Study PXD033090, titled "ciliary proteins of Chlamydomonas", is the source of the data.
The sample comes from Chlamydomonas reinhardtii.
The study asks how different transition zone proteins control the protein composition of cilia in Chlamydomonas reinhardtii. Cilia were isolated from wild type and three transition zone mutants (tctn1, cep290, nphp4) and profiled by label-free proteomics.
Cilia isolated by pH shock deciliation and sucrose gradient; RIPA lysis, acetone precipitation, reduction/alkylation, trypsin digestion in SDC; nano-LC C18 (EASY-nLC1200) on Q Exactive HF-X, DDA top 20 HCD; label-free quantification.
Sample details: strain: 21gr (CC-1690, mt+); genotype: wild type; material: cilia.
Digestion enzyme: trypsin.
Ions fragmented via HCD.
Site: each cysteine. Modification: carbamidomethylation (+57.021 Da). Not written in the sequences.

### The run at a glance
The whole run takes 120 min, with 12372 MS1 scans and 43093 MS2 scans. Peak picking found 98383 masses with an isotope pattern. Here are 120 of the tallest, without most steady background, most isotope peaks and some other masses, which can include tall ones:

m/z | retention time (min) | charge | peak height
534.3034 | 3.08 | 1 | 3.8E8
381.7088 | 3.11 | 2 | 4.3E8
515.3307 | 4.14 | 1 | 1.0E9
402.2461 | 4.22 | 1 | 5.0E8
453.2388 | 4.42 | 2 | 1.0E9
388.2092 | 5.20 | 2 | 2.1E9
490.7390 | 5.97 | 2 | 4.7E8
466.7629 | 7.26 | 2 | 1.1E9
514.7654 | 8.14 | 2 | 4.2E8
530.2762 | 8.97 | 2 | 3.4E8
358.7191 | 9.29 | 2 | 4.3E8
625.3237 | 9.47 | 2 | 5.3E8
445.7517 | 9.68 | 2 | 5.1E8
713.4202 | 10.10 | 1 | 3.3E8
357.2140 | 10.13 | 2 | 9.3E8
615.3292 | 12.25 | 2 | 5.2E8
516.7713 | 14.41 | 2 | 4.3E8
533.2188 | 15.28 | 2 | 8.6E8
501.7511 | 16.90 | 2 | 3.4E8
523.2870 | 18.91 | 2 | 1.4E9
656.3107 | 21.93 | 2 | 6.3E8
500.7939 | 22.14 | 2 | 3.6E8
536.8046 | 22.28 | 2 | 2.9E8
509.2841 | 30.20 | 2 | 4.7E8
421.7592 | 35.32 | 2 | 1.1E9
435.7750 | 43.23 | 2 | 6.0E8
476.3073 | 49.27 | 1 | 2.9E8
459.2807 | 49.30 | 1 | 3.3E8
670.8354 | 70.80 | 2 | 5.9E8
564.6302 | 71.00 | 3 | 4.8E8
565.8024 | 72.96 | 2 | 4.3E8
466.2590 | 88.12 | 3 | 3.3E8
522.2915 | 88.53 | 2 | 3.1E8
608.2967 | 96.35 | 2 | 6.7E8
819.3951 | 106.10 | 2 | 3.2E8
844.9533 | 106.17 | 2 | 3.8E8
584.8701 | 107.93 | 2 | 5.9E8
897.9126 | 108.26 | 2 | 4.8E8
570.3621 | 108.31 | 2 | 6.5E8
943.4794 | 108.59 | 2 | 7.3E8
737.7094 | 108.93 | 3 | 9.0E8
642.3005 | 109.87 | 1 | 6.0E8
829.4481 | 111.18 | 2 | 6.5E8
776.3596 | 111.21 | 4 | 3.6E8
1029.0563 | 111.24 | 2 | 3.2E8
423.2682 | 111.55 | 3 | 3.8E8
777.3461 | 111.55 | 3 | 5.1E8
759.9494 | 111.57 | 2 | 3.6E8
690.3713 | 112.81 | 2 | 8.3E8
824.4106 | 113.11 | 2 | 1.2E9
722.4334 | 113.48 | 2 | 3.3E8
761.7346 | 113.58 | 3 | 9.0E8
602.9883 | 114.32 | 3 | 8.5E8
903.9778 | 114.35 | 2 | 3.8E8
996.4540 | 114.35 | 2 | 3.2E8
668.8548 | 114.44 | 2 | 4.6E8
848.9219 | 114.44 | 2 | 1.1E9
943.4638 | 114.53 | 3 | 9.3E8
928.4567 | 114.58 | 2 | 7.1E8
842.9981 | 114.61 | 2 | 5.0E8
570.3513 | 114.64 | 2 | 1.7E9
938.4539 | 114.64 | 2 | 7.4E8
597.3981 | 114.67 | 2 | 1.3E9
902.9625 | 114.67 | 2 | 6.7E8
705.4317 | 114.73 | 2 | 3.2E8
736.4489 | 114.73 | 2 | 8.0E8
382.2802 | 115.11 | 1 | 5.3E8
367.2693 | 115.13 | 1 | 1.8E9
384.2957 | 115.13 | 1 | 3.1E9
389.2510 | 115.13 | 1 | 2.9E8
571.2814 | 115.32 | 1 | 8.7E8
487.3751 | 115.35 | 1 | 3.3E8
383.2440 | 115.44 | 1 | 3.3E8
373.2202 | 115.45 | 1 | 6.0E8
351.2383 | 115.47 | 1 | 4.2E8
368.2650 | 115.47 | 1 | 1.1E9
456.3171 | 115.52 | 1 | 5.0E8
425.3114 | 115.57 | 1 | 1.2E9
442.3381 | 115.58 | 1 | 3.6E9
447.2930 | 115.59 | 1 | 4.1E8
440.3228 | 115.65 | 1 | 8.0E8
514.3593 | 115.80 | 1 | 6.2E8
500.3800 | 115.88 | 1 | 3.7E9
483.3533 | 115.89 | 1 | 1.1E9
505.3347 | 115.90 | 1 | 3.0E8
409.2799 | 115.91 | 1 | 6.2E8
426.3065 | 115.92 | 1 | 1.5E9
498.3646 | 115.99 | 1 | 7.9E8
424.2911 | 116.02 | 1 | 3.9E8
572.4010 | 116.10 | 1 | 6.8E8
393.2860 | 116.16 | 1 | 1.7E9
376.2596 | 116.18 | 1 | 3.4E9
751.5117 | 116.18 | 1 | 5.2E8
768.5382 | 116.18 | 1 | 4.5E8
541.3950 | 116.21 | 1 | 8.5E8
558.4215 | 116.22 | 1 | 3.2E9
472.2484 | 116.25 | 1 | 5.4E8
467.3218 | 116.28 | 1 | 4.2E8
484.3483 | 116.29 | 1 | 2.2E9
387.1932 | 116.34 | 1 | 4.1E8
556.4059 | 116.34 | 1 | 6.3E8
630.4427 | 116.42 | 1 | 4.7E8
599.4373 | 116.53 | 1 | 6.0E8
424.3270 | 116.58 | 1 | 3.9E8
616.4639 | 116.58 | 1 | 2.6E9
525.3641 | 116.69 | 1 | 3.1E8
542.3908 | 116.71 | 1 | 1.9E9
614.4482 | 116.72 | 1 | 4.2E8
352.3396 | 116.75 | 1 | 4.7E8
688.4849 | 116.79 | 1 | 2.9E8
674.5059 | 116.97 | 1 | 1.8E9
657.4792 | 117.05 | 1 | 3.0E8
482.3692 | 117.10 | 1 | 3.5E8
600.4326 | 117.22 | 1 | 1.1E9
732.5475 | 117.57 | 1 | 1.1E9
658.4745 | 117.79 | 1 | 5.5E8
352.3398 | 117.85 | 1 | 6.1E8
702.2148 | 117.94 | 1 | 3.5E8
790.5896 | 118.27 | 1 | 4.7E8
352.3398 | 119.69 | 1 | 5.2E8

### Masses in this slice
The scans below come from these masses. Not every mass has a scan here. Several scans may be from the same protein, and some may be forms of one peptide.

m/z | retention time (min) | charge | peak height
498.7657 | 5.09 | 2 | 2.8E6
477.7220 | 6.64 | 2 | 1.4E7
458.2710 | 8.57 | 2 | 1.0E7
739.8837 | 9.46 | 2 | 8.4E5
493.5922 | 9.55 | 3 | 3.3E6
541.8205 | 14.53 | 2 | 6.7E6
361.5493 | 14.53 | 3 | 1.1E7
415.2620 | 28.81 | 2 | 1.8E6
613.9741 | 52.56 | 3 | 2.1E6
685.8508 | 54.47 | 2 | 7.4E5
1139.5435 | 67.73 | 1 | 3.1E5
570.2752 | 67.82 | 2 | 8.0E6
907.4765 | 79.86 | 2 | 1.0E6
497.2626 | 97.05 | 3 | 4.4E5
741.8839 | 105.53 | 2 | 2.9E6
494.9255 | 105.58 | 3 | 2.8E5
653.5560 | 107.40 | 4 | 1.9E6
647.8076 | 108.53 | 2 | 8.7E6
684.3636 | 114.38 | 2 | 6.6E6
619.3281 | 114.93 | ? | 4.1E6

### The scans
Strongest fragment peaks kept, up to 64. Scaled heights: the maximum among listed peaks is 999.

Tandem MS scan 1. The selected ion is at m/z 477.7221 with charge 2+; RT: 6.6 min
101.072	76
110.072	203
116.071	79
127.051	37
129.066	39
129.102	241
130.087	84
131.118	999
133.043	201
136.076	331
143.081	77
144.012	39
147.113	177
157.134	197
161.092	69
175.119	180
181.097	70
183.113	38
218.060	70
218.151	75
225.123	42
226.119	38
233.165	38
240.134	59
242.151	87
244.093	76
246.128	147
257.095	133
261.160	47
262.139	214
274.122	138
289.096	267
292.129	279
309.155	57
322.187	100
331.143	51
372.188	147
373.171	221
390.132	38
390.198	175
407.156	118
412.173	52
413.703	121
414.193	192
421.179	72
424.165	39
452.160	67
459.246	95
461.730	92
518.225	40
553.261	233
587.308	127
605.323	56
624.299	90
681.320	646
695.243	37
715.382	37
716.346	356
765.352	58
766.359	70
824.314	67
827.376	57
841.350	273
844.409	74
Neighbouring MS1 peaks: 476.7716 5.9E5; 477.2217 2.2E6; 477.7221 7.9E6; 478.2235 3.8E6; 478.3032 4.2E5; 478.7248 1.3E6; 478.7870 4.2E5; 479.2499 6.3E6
Rank 1: LCGAYQDK
Chance of being right: 0.99
Annotation:
m/z 681.32: y6
m/z 136.08: Imm-Y
m/z 292.13: internal-GAY
m/z 841.35: y7
m/z 289.10: internal-CGA
m/z 129.10: y1-H2O
m/z 553.26: y4
m/z 373.17: y3-NH3
m/z 262.14: y2
m/z 133.04: Imm-C(cam)
m/z 147.11: y1
m/z 390.20: y3
m/z 372.19: y3-H2O
m/z 246.13: a2
m/z 274.12: b2
m/z 407.16: internal-YQD
m/z 624.30: y5
m/z 130.09: y1-NH3
m/z 101.07: Imm-Q
m/z 421.18: y7²⁺
m/z 452.16: internal-CGAY
m/z 412.17: y7-H2O²⁺
m/z 331.14: b3

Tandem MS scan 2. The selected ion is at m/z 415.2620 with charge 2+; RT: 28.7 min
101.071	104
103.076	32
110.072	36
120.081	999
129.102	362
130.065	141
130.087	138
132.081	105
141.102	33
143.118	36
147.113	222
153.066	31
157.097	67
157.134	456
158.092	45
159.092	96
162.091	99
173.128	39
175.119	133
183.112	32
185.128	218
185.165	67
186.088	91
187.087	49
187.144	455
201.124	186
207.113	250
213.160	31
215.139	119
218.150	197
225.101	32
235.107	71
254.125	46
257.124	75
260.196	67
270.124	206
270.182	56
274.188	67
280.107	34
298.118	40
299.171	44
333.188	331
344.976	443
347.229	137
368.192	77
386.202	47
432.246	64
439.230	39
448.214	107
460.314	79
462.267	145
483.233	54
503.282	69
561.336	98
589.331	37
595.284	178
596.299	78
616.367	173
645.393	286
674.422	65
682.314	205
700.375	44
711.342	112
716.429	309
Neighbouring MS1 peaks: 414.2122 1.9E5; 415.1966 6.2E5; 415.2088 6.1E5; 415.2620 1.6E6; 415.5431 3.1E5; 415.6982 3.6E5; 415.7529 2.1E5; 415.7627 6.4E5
Rank 1: LAGQLSIK
Chance of being right: 0.99
Annotation:
m/z 157.13: a2
m/z 129.10: y1-H2O
m/z 716.43: y7
m/z 645.39: y6
m/z 147.11: y1
m/z 185.13: b2
m/z 130.09: y1-NH3
m/z 347.23: y3
m/z 101.07: Imm-Q
m/z 460.31: y4
m/z 257.12: internal-AGQ
m/z 260.20: y2
m/z 386.20: internal-GQLS
m/z 299.17: internal-GQL

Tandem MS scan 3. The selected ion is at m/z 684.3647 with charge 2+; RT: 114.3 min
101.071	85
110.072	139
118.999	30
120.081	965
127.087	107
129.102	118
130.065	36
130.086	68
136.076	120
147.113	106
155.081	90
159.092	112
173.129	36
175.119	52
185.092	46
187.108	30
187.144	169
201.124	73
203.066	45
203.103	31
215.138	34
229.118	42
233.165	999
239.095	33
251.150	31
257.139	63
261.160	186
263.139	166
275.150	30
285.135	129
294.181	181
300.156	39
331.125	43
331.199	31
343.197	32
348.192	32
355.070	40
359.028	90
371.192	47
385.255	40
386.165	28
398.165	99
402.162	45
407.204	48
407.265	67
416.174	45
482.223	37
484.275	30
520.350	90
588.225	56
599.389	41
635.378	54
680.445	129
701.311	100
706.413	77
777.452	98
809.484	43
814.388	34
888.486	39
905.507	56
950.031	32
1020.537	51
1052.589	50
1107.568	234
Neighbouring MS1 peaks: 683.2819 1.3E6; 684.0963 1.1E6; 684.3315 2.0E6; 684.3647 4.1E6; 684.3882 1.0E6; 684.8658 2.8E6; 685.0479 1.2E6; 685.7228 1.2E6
Rank 1: FISDQAADLIFK
Chance of being right: 0.99
Annotation:
m/z 233.17: a2
m/z 120.08: Imm-F
m/z 1107.57: y10
m/z 261.16: b2
m/z 294.18: y2
m/z 129.10: y1-H2O
m/z 147.11: y1
m/z 777.45: y7
m/z 520.35: y4
m/z 101.07: Imm-Q
m/z 706.41: y6
m/z 201.12: internal-IS
m/z 130.09: y1-NH3
m/z 407.27: y3
m/z 905.51: y8
m/z 635.38: y5
m/z 1020.54: y9
m/z 371.19: internal-AADL
m/z 402.16: internal-SDQA
m/z 203.07: internal-SD
m/z 331.13: internal-SDQ
m/z 229.12: internal-DL
m/z 888.49: y8-NH3
m/z 300.16: internal-ADL
m/z 173.13: internal-IS-CO
m/z 348.19: b3
m/z 386.17: internal-DQAA

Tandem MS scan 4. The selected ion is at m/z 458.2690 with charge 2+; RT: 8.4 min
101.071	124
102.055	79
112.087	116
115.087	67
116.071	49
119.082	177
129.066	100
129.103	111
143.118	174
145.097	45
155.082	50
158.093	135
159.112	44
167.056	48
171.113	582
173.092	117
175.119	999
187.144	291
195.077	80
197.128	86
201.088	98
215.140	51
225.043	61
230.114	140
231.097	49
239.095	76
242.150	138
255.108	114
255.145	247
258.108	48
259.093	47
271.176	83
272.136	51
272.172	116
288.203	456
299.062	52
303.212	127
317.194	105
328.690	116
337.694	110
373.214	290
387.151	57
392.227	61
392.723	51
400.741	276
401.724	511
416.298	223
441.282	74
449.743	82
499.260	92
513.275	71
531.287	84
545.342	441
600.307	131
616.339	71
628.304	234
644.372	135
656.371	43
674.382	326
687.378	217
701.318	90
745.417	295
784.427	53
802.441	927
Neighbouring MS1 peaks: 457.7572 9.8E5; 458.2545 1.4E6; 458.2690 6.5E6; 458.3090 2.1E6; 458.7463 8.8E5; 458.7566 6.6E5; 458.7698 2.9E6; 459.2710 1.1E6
Rank 1: LGAEEIKR
Chance of being right: 0.99
Annotation:
m/z 175.12: y1
m/z 802.44: y7
m/z 171.11: b2
m/z 401.72: y7²⁺
m/z 545.34: y4
m/z 674.38: y5
m/z 745.42: y6
m/z 373.21: y6²⁺
m/z 416.30: y3
m/z 143.12: a2
m/z 242.15: b3
m/z 158.09: y1-NH3
m/z 303.21: y2
m/z 101.07: internal-GA-CO
m/z 173.09: internal-AE-CO
m/z 328.69: y5-H2O²⁺
m/z 112.09: Imm-R-NH3
m/z 337.69: y5²⁺
m/z 129.07: internal-GA
m/z 201.09: internal-AE
m/z 102.06: Imm-E
m/z 387.15: internal-GAEE
m/z 784.43: y7-H2O
m/z 392.72: y7-H2O²⁺
m/z 231.10: internal-EE-CO
m/z 258.11: internal-GAE
m/z 259.09: internal-EE
m/z 656.37: y5-H2O

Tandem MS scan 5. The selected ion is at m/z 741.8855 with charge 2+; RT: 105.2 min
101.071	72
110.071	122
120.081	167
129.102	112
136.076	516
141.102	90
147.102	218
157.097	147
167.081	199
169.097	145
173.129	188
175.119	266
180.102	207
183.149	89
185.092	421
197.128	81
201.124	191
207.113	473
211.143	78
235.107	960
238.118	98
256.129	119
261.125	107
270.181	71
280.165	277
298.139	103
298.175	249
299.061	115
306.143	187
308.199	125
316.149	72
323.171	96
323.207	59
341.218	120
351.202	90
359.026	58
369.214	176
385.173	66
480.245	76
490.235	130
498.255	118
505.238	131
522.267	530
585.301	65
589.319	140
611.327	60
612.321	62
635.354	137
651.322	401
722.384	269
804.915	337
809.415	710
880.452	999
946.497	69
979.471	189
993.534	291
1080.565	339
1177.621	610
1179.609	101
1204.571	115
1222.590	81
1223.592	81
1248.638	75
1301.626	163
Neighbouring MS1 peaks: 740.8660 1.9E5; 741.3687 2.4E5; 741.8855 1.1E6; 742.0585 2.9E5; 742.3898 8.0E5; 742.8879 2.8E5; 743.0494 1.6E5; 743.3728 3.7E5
Rank 1: YAAPSIASSLPSYR
Chance of being right: 0.99
Annotation:
m/z 880.45: y8
m/z 235.11: b2
m/z 809.42: y7
m/z 1177.62: y11
m/z 522.27: y4
m/z 136.08: Imm-Y
m/z 207.11: a2
m/z 185.09: internal-PS
m/z 1080.57: y10
m/z 993.53: y9
m/z 280.17: internal-PSI-H2O
m/z 722.38: y6
m/z 175.12: y1
m/z 298.18: internal-PSI
m/z 167.08: internal-PS-H2O
m/z 201.12: internal-SI
m/z 173.13: internal-SI-CO
m/z 306.14: b3
m/z 369.21: internal-APSI
m/z 157.10: internal-PS-CO
m/z 169.10: internal-AP
m/z 589.32: y11²⁺
m/z 635.35: y5
m/z 505.24: y4-NH3
m/z 490.24: b5
m/z 256.13: internal-APS
m/z 238.12: internal-APS-H2O
m/z 141.10: internal-AP-CO
m/z 183.15: internal-LP-CO
m/z 211.14: internal-LP
m/z 585.30: b6-H2O

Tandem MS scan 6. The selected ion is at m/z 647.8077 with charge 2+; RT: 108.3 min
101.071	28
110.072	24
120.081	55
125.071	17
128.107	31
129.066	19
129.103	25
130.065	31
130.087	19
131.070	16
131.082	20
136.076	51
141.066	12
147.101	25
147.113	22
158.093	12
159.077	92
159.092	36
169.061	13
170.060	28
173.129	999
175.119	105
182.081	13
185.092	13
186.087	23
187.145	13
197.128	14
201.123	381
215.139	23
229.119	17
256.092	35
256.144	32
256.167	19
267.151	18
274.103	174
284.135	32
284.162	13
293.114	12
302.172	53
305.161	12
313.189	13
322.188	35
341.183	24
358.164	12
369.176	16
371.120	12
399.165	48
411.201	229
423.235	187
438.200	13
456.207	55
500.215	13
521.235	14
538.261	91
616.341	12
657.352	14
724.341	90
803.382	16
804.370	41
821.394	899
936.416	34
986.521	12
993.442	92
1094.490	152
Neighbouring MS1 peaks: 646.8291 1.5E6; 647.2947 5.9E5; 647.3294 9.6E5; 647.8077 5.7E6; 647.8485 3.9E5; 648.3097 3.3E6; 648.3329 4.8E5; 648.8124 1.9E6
Rank 1: SLTGDPWDTFR
Chance of being right: 0.99
Annotation:
m/z 173.13: a2
m/z 821.39: y6
m/z 201.12: b2
m/z 411.20: y6²⁺
m/z 423.24: y3
m/z 274.10: internal-TGD
m/z 1094.49: y9
m/z 175.12: y1
m/z 159.08: internal-TG
m/z 993.44: y8
m/z 538.26: y4
m/z 724.34: y5
m/z 456.21: b5-H2O
m/z 120.08: Imm-F
m/z 302.17: b3
m/z 399.17: internal-DPW
m/z 804.37: y6-NH3
m/z 159.09: Imm-W
m/z 256.09: internal-TGD-H2O
m/z 322.19: y2
m/z 936.42: y7
m/z 341.18: b4-H2O
m/z 215.14: internal-LT
m/z 131.08: internal-TG-CO
m/z 803.38: y6-H2O
m/z 521.24: y4-NH3
m/z 197.13: internal-LT-H2O
m/z 187.15: internal-LT-CO
m/z 284.16: b3-H2O
m/z 500.22: internal-PWDT
m/z 305.16: y2-NH3
m/z 158.09: y1-NH3
m/z 141.07: internal-TG-H2O

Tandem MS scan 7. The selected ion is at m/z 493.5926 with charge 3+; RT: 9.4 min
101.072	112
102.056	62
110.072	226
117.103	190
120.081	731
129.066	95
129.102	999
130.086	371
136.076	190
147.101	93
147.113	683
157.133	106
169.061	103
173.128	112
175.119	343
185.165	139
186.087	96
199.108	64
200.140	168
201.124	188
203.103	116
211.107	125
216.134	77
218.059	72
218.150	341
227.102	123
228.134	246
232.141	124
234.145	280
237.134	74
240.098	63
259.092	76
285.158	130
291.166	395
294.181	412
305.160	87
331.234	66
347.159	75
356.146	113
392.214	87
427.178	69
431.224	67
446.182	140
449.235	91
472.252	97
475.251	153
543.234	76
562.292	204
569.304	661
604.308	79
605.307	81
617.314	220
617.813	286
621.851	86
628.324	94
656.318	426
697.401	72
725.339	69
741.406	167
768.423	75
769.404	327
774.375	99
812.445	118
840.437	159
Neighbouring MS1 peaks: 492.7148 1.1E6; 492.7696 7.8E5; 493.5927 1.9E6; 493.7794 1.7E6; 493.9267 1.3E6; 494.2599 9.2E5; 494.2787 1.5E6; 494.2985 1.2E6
Rank 1: VQQPEEAKPPAER
Chance of being right: 0.99
Annotation:
m/z 569.30: y5
m/z 175.12: y1
m/z 617.81: y11-NH3²⁺
m/z 228.13: b2
m/z 617.31: y11-H2O²⁺
m/z 562.29: y10²⁺
m/z 200.14: a2
m/z 285.16: y5²⁺
m/z 211.11: b2-NH3
m/z 356.15: internal-PEE
m/z 101.07: Imm-Q
m/z 472.25: y4
m/z 697.40: y6
m/z 102.06: Imm-E

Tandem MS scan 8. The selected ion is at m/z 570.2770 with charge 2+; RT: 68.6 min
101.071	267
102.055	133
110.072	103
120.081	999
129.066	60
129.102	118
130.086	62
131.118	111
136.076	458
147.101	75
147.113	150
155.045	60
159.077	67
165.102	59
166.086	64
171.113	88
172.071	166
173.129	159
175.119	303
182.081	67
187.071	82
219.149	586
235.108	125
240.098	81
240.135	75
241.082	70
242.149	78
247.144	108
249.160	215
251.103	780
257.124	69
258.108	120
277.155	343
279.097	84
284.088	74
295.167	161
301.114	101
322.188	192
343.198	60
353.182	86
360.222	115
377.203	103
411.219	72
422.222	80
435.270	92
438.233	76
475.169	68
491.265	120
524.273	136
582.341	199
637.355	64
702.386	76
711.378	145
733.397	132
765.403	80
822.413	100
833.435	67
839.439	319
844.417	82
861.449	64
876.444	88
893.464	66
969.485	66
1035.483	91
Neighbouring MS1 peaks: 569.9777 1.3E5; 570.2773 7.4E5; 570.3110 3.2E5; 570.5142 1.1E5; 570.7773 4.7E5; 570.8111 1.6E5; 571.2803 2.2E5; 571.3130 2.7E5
Rank 1: NGEQEFIFR
Chance of being right: 0.98
Annotation:
m/z 120.08: Imm-F
m/z 839.44: y6
m/z 175.12: y1
m/z 101.07: Imm-Q
m/z 582.34: y4
m/z 322.19: y2
m/z 172.07: b2
m/z 711.38: y5
m/z 102.06: Imm-E
m/z 301.11: b3
m/z 822.41: y6-NH3
m/z 435.27: y3
m/z 284.09: b3-NH3
m/z 411.22: y6-H2O²⁺
m/z 155.05: b2-NH3

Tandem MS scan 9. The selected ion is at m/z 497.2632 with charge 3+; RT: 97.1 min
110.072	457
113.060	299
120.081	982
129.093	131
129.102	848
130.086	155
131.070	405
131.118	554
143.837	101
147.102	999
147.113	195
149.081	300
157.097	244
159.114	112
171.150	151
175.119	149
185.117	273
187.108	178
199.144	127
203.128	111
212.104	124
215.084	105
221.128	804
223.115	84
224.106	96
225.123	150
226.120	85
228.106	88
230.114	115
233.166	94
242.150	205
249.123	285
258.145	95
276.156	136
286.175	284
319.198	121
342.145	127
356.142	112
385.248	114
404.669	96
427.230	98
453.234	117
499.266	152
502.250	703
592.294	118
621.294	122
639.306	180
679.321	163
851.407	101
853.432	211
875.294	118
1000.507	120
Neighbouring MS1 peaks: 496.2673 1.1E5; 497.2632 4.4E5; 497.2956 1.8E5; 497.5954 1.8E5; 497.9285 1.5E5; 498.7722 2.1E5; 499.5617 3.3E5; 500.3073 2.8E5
Rank 1: LQTFFTLHPEEK
Chance of being right: 0.99
Annotation:
m/z 120.08: Imm-F
m/z 129.10: y1-H2O
m/z 502.25: y4
m/z 110.07: Imm-H
m/z 853.43: y7
m/z 242.15: b2
m/z 147.11: y1
m/z 639.31: y5
m/z 130.09: y1-NH3
m/z 499.27: internal-FTLH
m/z 225.12: b2-NH3
m/z 276.16: y2
m/z 621.29: y5-H2O
m/z 1000.51: y8
m/z 356.14: internal-PEE
m/z 427.23: y7²⁺
m/z 258.15: y2-H2O

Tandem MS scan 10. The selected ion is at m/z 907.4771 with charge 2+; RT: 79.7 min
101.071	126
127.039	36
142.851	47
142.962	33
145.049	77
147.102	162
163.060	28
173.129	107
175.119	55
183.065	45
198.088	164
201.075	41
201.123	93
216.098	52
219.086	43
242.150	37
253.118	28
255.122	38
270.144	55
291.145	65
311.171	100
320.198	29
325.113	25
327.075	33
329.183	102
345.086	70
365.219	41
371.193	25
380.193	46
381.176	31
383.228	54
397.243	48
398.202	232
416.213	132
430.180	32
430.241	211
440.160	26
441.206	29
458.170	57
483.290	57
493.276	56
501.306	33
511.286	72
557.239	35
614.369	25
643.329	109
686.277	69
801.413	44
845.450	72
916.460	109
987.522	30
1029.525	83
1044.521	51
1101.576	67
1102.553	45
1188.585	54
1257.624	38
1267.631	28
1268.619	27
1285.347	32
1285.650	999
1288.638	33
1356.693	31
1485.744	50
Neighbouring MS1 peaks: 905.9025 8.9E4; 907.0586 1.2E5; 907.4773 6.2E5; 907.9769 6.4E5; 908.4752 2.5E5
Rank 1: SLQSLPSGGAAGSSALPSAR
Chance of being right: 0.99
Annotation:
m/z 1285.65: y15
m/z 398.20: b4-H2O
m/z 430.24: y4
m/z 198.09: internal-QS-H2O
m/z 416.21: b4
m/z 101.07: Imm-Q
m/z 643.33: y15²⁺
m/z 173.13: a2
m/z 329.18: b3
m/z 311.17: b3-H2O
m/z 201.12: b2
m/z 845.45: y9
m/z 511.29: b5-H2O
m/z 1101.58: y13
m/z 175.12: y1
m/z 1188.59: y14
m/z 216.10: internal-QS
m/z 242.15: internal-LQ
m/z 987.52: y11
m/z 441.21: internal-PSGGAA
m/z 1267.63: y15-H2O
m/z 1268.62: y15-NH3
m/z 614.37: y6

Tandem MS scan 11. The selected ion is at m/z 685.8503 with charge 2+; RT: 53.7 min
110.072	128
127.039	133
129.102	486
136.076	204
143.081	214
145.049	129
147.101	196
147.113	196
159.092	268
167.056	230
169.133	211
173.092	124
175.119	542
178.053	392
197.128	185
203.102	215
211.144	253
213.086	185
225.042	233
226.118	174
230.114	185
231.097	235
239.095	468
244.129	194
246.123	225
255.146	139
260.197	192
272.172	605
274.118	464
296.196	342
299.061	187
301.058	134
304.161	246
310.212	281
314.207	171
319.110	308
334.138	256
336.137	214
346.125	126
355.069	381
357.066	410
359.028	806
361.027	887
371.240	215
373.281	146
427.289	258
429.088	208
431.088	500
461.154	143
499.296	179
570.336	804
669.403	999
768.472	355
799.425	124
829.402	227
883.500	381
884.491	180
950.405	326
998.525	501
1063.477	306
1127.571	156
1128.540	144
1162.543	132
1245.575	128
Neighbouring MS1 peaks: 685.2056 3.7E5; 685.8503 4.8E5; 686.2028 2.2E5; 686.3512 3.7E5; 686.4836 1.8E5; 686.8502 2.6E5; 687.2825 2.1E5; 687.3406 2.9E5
Rank 1: AATEDDVVAQVPR
Chance of being right: 0.99
Annotation:
m/z 669.40: y6
m/z 570.34: y5
m/z 272.17: y2
m/z 175.12: y1
m/z 998.53: y9
m/z 883.50: y8
m/z 768.47: y7
m/z 371.24: y3
m/z 143.08: b2
m/z 244.13: b3
m/z 499.30: y4
m/z 226.12: b3-H2O
m/z 1127.57: y10
m/z 461.15: internal-TEDD
m/z 255.15: y2-NH3
m/z 346.13: internal-TED

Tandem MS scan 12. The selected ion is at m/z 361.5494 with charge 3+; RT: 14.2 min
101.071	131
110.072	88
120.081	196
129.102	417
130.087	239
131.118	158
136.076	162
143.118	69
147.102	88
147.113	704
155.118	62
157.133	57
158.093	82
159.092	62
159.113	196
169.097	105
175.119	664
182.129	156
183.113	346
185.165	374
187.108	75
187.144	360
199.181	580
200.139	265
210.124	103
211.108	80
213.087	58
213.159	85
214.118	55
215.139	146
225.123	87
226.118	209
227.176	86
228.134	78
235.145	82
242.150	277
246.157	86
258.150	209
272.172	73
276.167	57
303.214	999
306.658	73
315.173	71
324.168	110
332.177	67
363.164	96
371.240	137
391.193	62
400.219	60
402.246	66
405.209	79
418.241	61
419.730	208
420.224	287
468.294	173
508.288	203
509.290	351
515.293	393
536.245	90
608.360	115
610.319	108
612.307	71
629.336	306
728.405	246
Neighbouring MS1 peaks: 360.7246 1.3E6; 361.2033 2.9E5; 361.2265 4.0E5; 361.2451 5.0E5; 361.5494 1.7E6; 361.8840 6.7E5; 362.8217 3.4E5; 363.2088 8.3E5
Rank 1: LLQVNPDKR
Chance of being right: 0.99
Annotation:
m/z 303.21: y2
m/z 175.12: y1
m/z 199.18: a2
m/z 515.29: y4
m/z 629.34: y5
m/z 420.22: y7-NH3²⁺
m/z 728.41: y6
m/z 258.15: y4²⁺
m/z 419.73: y7-H2O²⁺
m/z 101.07: Imm-Q
m/z 227.18: b2
m/z 158.09: y1-NH3
m/z 306.66: y5-NH3²⁺
m/z 612.31: y5-NH3
m/z 315.17: y5²⁺
m/z 418.24: y3

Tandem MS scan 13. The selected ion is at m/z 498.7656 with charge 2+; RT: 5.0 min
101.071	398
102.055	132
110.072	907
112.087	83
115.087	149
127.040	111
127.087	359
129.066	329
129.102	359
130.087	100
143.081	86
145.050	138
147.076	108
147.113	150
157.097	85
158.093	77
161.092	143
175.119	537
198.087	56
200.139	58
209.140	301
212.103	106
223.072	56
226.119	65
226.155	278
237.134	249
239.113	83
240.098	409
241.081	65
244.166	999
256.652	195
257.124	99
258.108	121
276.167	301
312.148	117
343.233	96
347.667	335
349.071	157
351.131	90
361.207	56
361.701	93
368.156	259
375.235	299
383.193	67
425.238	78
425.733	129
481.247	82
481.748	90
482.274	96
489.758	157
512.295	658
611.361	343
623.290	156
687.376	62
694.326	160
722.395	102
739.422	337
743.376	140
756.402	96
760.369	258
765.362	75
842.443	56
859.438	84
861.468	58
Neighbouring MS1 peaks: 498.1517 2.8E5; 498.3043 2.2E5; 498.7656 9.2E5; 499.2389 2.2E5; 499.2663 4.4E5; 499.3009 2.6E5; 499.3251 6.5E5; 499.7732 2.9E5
Rank 1: EQQVHVTR
Chance of being right: 0.99
Annotation:
m/z 110.07: Imm-H
m/z 512.30: y4
m/z 175.12: y1
m/z 240.10: b2-H2O
m/z 101.07: Imm-Q
m/z 611.36: y5
m/z 739.42: y6
m/z 276.17: y2
m/z 209.14: internal-VH-CO
m/z 375.24: y3
m/z 368.16: b3-H2O
m/z 237.13: internal-VH
m/z 256.65: y4²⁺
m/z 489.76: prec-H2O²⁺
m/z 102.06: a1
m/z 425.73: y7-NH3²⁺
m/z 258.11: b2
m/z 722.40: y6-NH3
m/z 257.12: internal-QQ
m/z 361.70: y6-NH3²⁺
m/z 112.09: Imm-R-NH3
m/z 425.24: y7-H2O²⁺
m/z 158.09: y1-NH3
m/z 241.08: b2-NH3
m/z 361.21: y6-H2O²⁺

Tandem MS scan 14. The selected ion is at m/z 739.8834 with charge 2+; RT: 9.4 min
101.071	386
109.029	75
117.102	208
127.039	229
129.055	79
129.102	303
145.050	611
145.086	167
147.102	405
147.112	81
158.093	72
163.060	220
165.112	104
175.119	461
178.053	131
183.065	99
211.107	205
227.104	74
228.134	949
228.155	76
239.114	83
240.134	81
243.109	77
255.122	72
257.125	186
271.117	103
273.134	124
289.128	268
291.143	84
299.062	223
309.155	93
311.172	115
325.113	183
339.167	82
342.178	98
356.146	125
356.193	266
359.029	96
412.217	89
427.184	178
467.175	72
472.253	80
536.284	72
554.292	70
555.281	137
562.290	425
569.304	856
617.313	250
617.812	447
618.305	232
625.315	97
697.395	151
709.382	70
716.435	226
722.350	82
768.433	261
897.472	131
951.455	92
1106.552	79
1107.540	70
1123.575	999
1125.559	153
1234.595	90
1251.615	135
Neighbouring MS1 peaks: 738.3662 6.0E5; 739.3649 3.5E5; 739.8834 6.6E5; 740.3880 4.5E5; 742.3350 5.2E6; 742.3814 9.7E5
Same neutral mass as scan 7, in a different charge state and at about the same time. Shared peaks include that scan's b2, y1, y4, y5, y6 and y10²⁺.
Rank 1: VQQPEEAKPPAER
Chance of being right: 0.99
Annotation:
m/z 1123.58: y10
m/z 228.13: b2
m/z 569.30: y5
m/z 175.12: y1
m/z 617.81: y11-NH3²⁺
m/z 562.29: y10²⁺
m/z 101.07: Imm-Q
m/z 356.19: b3
m/z 768.43: y7
m/z 617.31: y11-H2O²⁺
m/z 211.11: b2-NH3
m/z 257.13: internal-QQ
m/z 427.18: internal-PEEA
m/z 697.40: y6
m/z 1251.62: y11
m/z 897.47: y8
m/z 356.15: internal-PEE
m/z 1234.60: y11-NH3
m/z 339.17: b3-NH3
m/z 472.25: y4
m/z 1106.55: y10-NH3
m/z 227.10: internal-PE
m/z 158.09: y1-NH3

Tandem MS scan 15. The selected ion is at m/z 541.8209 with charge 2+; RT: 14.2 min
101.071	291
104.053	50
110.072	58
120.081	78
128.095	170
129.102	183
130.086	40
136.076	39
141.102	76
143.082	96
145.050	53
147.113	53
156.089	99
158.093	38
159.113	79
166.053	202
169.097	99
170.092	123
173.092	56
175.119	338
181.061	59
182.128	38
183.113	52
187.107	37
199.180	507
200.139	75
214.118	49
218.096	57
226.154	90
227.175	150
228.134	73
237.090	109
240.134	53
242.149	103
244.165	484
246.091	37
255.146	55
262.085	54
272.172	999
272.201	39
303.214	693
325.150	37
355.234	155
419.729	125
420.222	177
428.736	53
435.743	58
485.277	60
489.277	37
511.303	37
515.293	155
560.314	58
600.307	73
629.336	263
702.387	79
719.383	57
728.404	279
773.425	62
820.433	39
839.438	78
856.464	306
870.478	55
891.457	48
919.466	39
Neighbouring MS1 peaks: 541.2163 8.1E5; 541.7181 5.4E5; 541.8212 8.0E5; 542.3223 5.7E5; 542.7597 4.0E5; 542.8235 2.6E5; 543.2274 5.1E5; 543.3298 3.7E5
Same neutral mass as scan 12, in a different charge state and at about the same time. The peaks in common include that scan's b2, y1, y2, y4, y5 and y6.
Rank 1: LLQVNPDKR
Chance of being right: 0.99
Annotation:
m/z 303.21: y2
m/z 199.18: a2
m/z 175.12: y1
m/z 856.46: y7
m/z 101.07: Imm-Q
m/z 728.40: y6
m/z 629.34: y5
m/z 420.22: y7-NH3²⁺
m/z 355.23: b3
m/z 515.29: y4
m/z 227.18: b2
m/z 419.73: y7-H2O²⁺
m/z 242.15: internal-LQ
m/z 839.44: y7-NH3
m/z 200.14: internal-QV-CO
m/z 228.13: internal-QV
m/z 485.28: y8²⁺
m/z 428.74: y7²⁺
m/z 214.12: internal-VN
m/z 158.09: y1-NH3

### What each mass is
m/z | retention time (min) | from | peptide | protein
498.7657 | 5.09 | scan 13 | EQQVHVTR | Uncharacterized protein (A0A2K3DVV8)
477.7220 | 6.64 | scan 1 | LCGAYQDK | CPKG1
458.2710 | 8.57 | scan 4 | LGAEEIKR | CPKG1
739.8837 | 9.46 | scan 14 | VQQPEEAKPPAER | Uncharacterized protein (A0A2K3DVV8)
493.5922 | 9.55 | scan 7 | VQQPEEAKPPAER | Uncharacterized protein (A0A2K3DVV8)
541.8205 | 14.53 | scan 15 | LLQVNPDKR | CPKG1
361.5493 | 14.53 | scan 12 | LLQVNPDKR | CPKG1
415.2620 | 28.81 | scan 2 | LAGQLSIK | Uncharacterized protein (A0A2K3DVV8)
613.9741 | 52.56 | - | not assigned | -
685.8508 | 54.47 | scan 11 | AATEDDVVAQVPR | Uncharacterized protein (A0A2K3DVV8)
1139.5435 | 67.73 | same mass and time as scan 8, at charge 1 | NGEQEFIFR | Uncharacterized protein (A0A2K3DVV8)
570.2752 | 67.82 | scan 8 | NGEQEFIFR | Uncharacterized protein (A0A2K3DVV8)
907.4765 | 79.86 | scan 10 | SLQSLPSGGAAGSSALPSAR | Uncharacterized protein (A0A2K3DVV8)
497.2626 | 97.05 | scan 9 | LQTFFTLHPEEK | Uncharacterized protein (A0A2K3DVV8)
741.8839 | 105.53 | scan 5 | YAAPSIASSLPSYR | Uncharacterized protein (A0A2K3DVV8)
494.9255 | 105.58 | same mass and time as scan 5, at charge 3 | YAAPSIASSLPSYR | Uncharacterized protein (A0A2K3DVV8)
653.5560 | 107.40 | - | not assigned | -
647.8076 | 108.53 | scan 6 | SLTGDPWDTFR | CPKG1
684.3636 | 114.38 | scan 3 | FISDQAADLIFK | CPKG1
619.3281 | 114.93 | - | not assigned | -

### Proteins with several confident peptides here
- Scans 1, 3, 4, 6, 12 and 15: 5 peptides of cGMP-dependent protein kinase (CPKG1, Q695H0). These scans cover residues 767-774, 902-912, 924-944 and 951-958 of its 1027 residues.
- Scans 2, 5, 7, 8, 9, 10, 11, 13 and 14: 8 peptides of Uncharacterized protein (CHLRE_03g153700v5, A0A2K3DVV8). These scans cover residues 23-35, 176-211, 230-237, 469-480 and 524-551 of its 556 residues.